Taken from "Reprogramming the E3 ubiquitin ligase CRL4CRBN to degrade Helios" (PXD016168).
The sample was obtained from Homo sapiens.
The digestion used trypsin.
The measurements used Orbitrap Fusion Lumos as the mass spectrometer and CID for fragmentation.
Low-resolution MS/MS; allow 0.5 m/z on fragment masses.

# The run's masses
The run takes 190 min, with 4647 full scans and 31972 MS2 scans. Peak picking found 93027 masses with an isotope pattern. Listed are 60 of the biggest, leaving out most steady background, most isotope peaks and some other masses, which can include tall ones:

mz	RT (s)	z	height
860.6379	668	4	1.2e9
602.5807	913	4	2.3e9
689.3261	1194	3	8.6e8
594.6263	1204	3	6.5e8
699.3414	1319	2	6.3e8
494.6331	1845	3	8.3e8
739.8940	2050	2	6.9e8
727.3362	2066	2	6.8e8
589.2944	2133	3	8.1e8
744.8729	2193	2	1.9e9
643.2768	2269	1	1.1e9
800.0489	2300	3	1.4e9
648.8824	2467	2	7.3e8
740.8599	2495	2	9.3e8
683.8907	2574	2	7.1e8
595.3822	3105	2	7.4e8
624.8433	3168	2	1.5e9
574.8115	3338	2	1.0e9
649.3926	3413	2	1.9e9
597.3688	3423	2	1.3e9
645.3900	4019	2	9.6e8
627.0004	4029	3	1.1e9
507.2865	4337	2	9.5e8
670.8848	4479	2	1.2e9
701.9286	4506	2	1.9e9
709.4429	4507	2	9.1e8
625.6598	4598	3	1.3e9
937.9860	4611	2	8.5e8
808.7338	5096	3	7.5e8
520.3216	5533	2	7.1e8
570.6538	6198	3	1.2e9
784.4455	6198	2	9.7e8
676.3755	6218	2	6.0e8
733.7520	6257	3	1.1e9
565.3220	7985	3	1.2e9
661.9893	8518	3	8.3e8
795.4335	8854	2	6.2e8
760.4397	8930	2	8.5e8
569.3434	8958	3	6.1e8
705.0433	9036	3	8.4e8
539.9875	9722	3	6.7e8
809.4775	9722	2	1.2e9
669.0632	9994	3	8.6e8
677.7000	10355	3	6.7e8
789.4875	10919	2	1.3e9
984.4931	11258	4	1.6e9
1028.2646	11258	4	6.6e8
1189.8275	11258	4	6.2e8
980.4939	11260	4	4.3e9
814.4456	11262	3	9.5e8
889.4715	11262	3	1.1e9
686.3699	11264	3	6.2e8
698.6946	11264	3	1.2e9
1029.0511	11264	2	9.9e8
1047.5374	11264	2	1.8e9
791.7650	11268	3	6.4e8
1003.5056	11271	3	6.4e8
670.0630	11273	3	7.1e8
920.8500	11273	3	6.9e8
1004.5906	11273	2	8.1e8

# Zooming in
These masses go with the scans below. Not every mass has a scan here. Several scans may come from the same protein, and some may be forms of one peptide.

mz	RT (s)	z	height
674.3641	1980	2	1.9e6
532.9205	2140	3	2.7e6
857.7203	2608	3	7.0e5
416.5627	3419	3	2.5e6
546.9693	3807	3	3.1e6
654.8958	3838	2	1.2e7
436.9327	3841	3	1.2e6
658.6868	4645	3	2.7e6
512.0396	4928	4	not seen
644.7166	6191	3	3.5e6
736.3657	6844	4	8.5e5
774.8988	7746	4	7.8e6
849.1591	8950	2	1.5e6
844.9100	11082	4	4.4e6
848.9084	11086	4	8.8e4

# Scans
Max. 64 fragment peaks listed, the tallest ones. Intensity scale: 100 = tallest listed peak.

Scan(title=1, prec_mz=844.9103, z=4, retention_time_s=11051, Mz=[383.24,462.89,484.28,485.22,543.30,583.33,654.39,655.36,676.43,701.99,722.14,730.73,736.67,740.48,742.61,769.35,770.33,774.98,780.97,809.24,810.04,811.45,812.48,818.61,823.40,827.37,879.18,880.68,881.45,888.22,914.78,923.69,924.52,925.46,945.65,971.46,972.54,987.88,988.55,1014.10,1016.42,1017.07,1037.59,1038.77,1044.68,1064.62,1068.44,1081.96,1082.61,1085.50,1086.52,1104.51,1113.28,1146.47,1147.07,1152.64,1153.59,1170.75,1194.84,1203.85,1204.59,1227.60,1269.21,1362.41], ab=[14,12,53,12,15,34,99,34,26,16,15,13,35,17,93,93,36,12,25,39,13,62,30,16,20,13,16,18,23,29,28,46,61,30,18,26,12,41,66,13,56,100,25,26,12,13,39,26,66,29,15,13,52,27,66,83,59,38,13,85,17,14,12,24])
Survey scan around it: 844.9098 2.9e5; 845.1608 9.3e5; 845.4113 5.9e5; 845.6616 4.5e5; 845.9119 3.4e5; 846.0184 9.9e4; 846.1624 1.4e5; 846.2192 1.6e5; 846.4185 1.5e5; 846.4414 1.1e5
Peak identities: y3 383.24, y4 484.28, y5 583.33, y6 654.39, y7 769.35, y9 971.46, y10 1085.50, y10++ 543.30, y13++ 701.99, y18++ 945.65, y19++ 1014.10, y20++ 1064.62, y21++ 1113.28, y21+++ 742.61, y22++ 1170.75, y22+++ 780.97, y23+++ 818.61, b4 740.48, b5 811.45, b6 924.52, b7 1037.59, b8 1152.64, b12++ 809.24, b14++ 888.22, b15++ 923.69, b16++ 987.88, b17++ 1016.42, b18++ 1081.96, b19++ 1146.47, b20++ 1203.85, b21++ 1269.21, b23++ 1362.41, b27+++ 1044.68, y8-NH3 823.40, b14-H2O++ 879.18, b28+++ or y10-NH3 1068.44, y4 M+1 485.22, y6 M+1 655.36, y7 M+1 770.33, b5 M+1 812.48, b6 M+1 925.46, y9 M+1 972.54, y10 M+1 1086.52, b8 M+1 1153.59
Plausible peptides: {"(+229.16)-FLSYALIDPTHEGTAEGMENMADAVTHAR": "99%"}

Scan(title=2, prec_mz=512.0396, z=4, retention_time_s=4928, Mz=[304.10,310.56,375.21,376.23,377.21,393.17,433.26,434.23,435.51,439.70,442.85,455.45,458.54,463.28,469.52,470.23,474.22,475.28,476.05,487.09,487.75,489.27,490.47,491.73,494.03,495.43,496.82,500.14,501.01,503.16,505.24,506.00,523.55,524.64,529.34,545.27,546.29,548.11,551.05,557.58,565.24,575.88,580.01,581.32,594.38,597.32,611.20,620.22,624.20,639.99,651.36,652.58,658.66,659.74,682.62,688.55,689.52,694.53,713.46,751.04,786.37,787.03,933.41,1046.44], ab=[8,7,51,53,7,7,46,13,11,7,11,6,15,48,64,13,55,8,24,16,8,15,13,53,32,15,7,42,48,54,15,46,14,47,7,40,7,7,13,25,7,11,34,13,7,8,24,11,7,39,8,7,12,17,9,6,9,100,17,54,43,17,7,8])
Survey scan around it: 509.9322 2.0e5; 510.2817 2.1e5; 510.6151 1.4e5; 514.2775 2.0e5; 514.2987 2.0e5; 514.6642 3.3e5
Peak identities: y2 304.10, y3 375.21, y4 474.22, y5 545.27, y9++ 487.09, y11++ 624.20, b9++ 594.38, b11++ 694.53, b11+++ 463.28, b12++ 751.04, b12+++ 501.01, b13++ 786.37, b13+++ 524.64, a5 713.46, b10++ or y6 658.66, y4 M+1 475.28, y5 M+1 546.29
Plausible peptides: {"(+229.16)-VLVSLGHHDEALAVAER": "99%"}

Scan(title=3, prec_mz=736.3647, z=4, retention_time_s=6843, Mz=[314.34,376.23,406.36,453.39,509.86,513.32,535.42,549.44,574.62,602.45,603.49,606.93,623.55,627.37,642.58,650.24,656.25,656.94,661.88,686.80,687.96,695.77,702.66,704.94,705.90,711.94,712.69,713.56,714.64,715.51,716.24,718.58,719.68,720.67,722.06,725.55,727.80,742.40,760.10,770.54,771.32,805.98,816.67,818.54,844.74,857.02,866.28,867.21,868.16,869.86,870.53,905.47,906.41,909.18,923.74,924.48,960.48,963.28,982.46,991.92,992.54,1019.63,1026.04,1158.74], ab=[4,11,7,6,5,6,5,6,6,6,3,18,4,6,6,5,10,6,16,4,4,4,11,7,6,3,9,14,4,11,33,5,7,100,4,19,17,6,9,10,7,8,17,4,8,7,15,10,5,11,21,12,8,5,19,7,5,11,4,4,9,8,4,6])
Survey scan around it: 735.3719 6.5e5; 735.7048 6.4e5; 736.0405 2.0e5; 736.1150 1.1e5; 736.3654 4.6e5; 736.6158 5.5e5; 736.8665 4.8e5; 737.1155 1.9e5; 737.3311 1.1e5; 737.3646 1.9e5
Peak identities: y1 376.23, y2 513.32, y3 627.37, y4 742.40, y5 905.47, y9++ 702.66, y10++ 760.10, y11++ 816.67, y12++ 866.28, y13++ 923.74, y14++ 991.92, y14+++ 661.88, b6 960.48, b8++ 606.93, b10++ 712.69, b11++ 770.54, b12++ 805.98, b13++ 869.86, b14++ 963.28, b15++ 1019.63, b17++ 1158.74, y5 M+1 906.41
Plausible peptides: {"(+229.16)-DHM(+15.99)VTMHDVLDAQWLYDNHK(+229.16)": "70%", "(+229.16)-DHMVTM(+15.99)HDVLDAQWLYDNHK(+229.16)": "30%"}

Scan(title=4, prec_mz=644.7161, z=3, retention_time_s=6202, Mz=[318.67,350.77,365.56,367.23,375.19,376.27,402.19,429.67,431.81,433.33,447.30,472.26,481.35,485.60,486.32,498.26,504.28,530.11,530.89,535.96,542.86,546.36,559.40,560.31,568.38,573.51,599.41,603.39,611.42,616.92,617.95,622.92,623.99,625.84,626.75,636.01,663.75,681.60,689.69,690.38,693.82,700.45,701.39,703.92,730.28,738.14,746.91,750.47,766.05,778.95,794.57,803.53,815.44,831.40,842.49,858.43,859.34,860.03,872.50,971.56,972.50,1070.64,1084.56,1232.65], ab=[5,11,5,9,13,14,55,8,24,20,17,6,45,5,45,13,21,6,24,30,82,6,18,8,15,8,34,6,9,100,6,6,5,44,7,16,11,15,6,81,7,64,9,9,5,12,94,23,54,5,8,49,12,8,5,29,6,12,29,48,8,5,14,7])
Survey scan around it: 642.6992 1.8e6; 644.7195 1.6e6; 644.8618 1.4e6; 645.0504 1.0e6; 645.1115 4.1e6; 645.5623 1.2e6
Peak identities: y1 376.27, y2 433.33, y3 546.36, y4 603.39, y5 700.45, y5++ 350.77, y6 815.44, y7 872.50, y8 971.56, y8++ 486.32, y9 1070.64, y9++ 535.96, y13++ 766.05, b2 402.19, b4++ 318.67, b5++ 375.19, b6++ 431.81, b7++ 481.35, b8++ 530.89, b9++ 559.40, b10 1232.65, b10++ 616.92, b12++ 693.82, b13++ 750.47, b14++ 778.95, b7-H2O++ 472.26, y5 M+1 701.39, y8 M+1 972.50
Plausible peptides: {"(+229.16)-GDPHILVVGDPGLGK(+229.16)": "99%"}

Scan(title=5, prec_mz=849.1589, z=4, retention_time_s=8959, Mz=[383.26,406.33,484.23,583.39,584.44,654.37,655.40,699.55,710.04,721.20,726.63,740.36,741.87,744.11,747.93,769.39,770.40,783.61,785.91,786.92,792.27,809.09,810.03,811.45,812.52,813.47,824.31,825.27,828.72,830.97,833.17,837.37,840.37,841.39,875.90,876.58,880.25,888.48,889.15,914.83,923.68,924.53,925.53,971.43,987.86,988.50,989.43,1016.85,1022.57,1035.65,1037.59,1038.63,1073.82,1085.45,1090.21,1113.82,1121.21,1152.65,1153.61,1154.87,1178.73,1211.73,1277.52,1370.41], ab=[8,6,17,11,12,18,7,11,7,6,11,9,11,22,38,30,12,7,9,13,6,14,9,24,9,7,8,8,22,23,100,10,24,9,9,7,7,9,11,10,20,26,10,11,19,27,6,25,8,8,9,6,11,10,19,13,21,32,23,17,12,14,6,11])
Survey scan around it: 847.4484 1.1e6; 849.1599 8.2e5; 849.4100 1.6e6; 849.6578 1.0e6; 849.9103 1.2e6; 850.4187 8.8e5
Peak identities: y3 383.26, y4 484.23, y5 583.39, y6 654.37, y7 769.39, y8 840.37, y9 971.43, y10 1085.45, y13++ 710.04, y17++ 889.15, y21++ 1121.21, y21+++ 747.93, y22++ 1178.73, b4 740.36, b5 811.45, b5++ 406.33, b6 924.53, b7 1037.59, b8 1152.65, b12++ 809.09, b13++ 837.37, b15++ 923.68, b16++ 988.50, b17++ 1016.85, b18++ 1090.21, b19++ 1154.87, b20++ 1211.73, b23++ 1370.41, b28+++ 1073.82, y6 M+1 655.40, y7 M+1 770.40, b5 M+1 812.52, y8 M+1 841.39, b6 M+1 925.53, b7 M+1 1038.63, b8 M+1 1153.61
Plausible peptides: {"(+229.16)-FLSYALIDPTHEGTAEGM(+15.99)ENMADAVTHAR at M+1": "99%"}

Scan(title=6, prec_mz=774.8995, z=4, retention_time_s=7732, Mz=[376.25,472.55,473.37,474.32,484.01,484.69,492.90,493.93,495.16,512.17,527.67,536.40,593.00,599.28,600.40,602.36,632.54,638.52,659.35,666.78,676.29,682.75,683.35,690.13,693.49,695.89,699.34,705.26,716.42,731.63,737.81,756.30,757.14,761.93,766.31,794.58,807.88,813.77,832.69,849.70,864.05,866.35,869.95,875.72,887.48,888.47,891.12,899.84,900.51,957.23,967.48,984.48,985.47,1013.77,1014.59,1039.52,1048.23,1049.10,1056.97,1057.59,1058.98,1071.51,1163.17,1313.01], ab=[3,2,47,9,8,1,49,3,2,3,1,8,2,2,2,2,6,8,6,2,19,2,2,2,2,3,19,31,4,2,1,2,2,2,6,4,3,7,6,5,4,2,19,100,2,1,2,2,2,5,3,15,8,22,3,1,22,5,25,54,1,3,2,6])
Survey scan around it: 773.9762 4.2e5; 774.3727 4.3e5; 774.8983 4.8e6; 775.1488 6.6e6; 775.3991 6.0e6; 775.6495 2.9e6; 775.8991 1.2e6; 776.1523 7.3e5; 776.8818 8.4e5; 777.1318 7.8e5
Peak identities: y1 376.25, y2 473.37, y3 602.36, y4 659.35, y5 716.42, y8 984.48, y8++ 492.90, y9 1071.51, y9++ 536.40, b13++ 849.70, b15++ 957.23, b15+++ 638.52, b16++ 1013.77, b16+++ 676.29, b17++ 1056.97, b17+++ 705.26, b23+++ 875.72, b17-H2O++ 1048.23, y2 M+1 474.32, y8 M+1 985.47
Plausible peptides: {"(+229.16)-FN(+0.98)GGGHINHSIFWTNLSPNGGGEPK(+229.16)": "75%", "(+229.16)-FNGGGHIN(+0.98)HSIFWTNLSPNGGGEPK(+229.16)": "20%"}

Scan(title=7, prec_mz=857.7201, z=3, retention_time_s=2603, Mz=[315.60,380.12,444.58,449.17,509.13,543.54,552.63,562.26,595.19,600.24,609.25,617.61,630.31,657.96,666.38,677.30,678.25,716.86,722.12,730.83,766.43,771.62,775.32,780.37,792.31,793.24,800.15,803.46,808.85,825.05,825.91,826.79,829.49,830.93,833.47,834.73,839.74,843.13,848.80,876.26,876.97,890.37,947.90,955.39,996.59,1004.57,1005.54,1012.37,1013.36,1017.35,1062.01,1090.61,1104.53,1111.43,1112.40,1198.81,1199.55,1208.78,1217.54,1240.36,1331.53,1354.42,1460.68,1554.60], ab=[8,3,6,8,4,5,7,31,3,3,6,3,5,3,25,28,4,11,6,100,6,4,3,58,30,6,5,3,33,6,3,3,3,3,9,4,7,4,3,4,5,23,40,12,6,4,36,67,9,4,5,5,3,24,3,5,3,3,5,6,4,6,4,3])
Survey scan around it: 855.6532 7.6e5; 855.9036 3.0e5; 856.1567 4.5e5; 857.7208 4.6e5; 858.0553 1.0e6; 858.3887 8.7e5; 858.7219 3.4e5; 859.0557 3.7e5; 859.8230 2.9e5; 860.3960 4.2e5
Peak identities: y4 449.17, y5 562.26, y6 677.30, y7 792.31, y8 955.39, y9 1012.37, y10 1111.43, y12 1354.42, y14 1554.60, b3 630.31, b6 1017.35, b7 1104.53, b8 1217.54, b8++ 609.25, b9 1331.53, b9++ 666.38, b10 1460.68, b10++ 730.83, b11++ 780.37, b12++ 808.85, b13++ 890.37, b14++ 947.90, b15++ 1005.54, b16++ 1062.01, b17++ 1090.61, y7-NH3 775.32, y15-H2O++ 833.47, y6 M+1 678.25, y7 M+1 793.24, y9 M+1 1013.36, y10 M+1 1112.40
Plausible peptides: {"(+229.16)-REDEEESLNEVGYDDIGGC(+57.02)R": "99%"}

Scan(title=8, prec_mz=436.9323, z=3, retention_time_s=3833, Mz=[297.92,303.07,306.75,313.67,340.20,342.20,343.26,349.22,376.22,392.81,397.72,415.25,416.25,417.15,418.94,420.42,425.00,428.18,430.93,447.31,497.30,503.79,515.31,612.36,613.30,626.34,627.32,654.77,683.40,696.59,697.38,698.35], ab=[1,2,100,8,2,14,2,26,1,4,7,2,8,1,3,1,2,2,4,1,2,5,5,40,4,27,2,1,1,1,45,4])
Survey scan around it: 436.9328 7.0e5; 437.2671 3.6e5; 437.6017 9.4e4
Peak identities: y2 303.07, y3 416.25, y4 515.31, y5 612.36, y5++ 306.75, y6 683.40, y6++ 342.20, b4 626.34, b4++ 313.67, b5 697.38, b5++ 349.22, b8++ 503.79, parent-H2O+++ 430.93, y3 M+1 417.15, y5 M+1 613.30, b4 M+1 627.32, b5 M+1 698.35
Plausible peptides: {"(+229.16)-LPGEAPVIQR": "99%"}

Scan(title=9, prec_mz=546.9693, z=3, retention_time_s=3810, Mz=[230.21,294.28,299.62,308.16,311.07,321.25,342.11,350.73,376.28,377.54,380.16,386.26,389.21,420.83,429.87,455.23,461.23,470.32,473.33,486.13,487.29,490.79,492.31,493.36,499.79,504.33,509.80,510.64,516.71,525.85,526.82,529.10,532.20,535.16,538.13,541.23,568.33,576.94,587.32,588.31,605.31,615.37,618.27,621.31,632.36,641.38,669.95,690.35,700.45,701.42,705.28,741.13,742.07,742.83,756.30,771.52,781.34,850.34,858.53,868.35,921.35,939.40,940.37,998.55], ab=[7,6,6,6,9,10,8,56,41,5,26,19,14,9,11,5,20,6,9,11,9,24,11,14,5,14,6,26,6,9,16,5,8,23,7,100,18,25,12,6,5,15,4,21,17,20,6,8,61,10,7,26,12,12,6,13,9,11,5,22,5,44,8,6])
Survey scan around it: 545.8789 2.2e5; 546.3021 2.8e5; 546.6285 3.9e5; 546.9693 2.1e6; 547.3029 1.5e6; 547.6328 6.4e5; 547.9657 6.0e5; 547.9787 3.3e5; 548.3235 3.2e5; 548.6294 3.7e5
Peak identities: y1 376.28, y2 504.33, y3 587.32, y3++ 294.28, y4 700.45, y4++ 350.73, y5 771.52, y5++ 386.26, y6 858.53, y6++ 429.87, y7++ 509.80, b2 492.31, b3 621.31, b4 781.34, b5 868.35, b6 939.40, b6++ 470.32, b7++ 526.82, b8++ 568.33, b9++ 632.36, b6-H2O 921.35, b6-H2O++ 461.23, parent-H2O+++ 541.23, y3 M+1 588.31, y4 M+1 701.42, b6 M+1 940.37
Plausible peptides: {"(+229.16)-YVEC(+57.02)SALT(-18.01)QK(+229.16)": "90%"}

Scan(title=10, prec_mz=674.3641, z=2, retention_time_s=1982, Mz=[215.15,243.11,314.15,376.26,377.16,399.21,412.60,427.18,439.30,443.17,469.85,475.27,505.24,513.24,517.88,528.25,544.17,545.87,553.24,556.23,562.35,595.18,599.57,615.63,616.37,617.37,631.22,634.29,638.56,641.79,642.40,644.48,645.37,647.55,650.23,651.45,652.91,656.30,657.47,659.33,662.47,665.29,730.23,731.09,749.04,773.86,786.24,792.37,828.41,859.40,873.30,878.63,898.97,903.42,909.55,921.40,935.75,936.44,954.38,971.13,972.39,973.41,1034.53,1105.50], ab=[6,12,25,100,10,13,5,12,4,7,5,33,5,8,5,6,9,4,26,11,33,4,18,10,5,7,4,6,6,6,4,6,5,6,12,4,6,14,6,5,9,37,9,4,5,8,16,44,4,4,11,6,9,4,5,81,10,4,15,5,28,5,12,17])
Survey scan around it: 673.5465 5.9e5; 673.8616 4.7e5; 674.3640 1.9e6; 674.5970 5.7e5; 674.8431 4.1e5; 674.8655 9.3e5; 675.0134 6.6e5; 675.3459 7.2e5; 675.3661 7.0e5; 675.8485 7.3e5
Peak identities: y1 376.26, y2 475.27, y3 562.35, y5 792.37, y6 921.40, y7 1034.53, y7++ 517.88, y8 1105.50, y8++ 553.24, b2 243.11, b3 314.15, b4 427.18, b5 556.23, b7 786.24, b8 873.30, b9 972.39, y4-H2O 659.33, y6-H2O 903.42, b9-H2O 954.38, a2 215.15, a4 399.21, a5 528.25, parent-H2O++ 665.29, y1 M+1 377.16, b9 M+1 973.41
Plausible peptides: {"LEAIEDDSVK(+229.16)": "99%"}

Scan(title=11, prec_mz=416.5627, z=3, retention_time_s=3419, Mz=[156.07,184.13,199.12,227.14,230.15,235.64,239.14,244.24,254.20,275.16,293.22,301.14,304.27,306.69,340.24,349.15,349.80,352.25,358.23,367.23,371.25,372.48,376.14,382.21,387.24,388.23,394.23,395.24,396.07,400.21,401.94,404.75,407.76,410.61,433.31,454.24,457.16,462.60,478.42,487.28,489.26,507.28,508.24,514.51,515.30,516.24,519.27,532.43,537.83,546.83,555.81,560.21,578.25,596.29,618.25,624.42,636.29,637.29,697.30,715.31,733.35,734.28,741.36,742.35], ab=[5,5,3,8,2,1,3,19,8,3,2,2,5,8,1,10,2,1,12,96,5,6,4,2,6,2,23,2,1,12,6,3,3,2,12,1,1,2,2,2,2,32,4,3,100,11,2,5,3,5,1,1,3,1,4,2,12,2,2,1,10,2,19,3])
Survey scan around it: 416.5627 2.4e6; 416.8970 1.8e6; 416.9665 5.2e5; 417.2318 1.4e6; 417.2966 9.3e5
Peak identities: y1 156.07, y3 394.23, y4 507.28, y4++ 254.20, y5 636.29, y6 733.35, y6++ 367.23, b2 515.30, b4 741.36, b4++ 371.25, b7++ 546.83, y3-H2O 376.14, y5-H2O 618.25, y6-H2O++ 358.23, a2 487.28, y3 M+1 395.24, y4 M+1 508.24, b2 M+1 516.24, y5 M+1 637.29, y6 M+1 734.28, b4 M+1 742.35
Plausible peptides: {"(+229.16)-WVPEITHH": "99%"}

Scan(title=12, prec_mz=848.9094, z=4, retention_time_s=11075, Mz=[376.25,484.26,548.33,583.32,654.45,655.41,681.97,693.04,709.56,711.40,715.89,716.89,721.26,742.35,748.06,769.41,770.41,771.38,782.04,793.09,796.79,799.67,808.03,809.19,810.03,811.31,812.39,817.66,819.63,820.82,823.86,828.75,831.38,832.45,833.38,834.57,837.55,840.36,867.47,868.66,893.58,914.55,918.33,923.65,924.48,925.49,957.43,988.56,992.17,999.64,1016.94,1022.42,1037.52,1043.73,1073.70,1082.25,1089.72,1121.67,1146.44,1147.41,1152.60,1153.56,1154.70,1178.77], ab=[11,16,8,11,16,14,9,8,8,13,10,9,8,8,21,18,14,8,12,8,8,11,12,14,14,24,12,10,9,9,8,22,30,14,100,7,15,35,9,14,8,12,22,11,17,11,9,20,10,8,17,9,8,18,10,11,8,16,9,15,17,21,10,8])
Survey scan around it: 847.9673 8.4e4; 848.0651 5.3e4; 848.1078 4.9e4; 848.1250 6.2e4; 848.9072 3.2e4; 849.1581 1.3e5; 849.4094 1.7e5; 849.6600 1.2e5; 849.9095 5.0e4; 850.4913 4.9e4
Relative to scan 1, the neutral mass is about 16.00 Da heavier. Recurring here: that scan's b6, b7, b8, b15++, y4, y5, y6 and y7. Shifted by that mass, divided by the ion's charge: that scan's y19++ to 1022.42, y22++ to 1178.77, y23+++ to 823.86.
Peak identities: y4 484.26, y5 583.32, y6 654.45, y7 769.41, y8 840.36, y19++ 1022.42, y22++ 1178.77, y23+++ 823.86, b6 924.48, b7 1037.52, b8 1152.60, b13++ 837.55, b15++ 923.65, b17++ 1016.94, b15-H2O++ 914.55, b6 M+1 925.49
Plausible peptides: {"(+229.16)-FLSYALIDPTHEGTAEGM(+15.99)ENMADAVTHAR": "55%", "(+229.16)-FLSYALIDPTHEGTAEGMENM(+15.99)ADAVTHAR": "45%"}

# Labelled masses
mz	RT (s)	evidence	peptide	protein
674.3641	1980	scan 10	LEAIEDDSVK(+229.16)	USP14
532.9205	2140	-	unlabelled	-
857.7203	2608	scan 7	(+229.16)-REDEEESLNEVGYDDIGGC(+57.02)R	VCP
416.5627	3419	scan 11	(+229.16)-WVPEITHH	CDC42
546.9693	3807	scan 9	(+229.16)-YVEC(+57.02)SALT(-18.01)QK(+229.16)	CDC42 (or a close relative)
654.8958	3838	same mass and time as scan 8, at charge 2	(+229.16)-LPGEAPVIQR	GBF1
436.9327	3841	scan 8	(+229.16)-LPGEAPVIQR	GBF1
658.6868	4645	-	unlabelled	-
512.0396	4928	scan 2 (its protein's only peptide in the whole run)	(+229.16)-VLVSLGHHDEALAVAER	TTC28 (rests on one peptide)
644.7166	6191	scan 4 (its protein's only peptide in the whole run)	(+229.16)-GDPHILVVGDPGLGK(+229.16)	MCM8 (rests on one peptide)
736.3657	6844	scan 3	(+229.16)-DHM(+15.99)VTMHDVLDAQWLYDNHK(+229.16) (site uncertain)	DKC1
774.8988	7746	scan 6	(+229.16)-FN(+0.98)GGGHINHSIFWTNLSPNGGGEPK(+229.16) (site uncertain)	SOD2
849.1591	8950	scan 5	(+229.16)-FLSYALIDPTHEGTAEGM(+15.99)ENMADAVTHAR at M+1	GBF1
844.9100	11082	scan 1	(+229.16)-FLSYALIDPTHEGTAEGMENMADAVTHAR	GBF1
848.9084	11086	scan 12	(+229.16)-FLSYALIDPTHEGTAEGM(+15.99)ENMADAVTHAR (site uncertain)	GBF1

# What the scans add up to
- Scans 1, 5, 8 and 12: 2 peptides of Golgi-specific brefeldin A-resistance guanine nucleotide exchange factor 1 (GBF1, Q92538). These scans cover residues 92-120 and 792-801 of its 1860 residues.
- Scans 9 and 11: 2 peptides of Cell division control protein 42 homolog (CDC42, P60953). These scans cover residues 97-104 and 154-163 of its 191 residues. 1 of the peptides could also come from a close relative.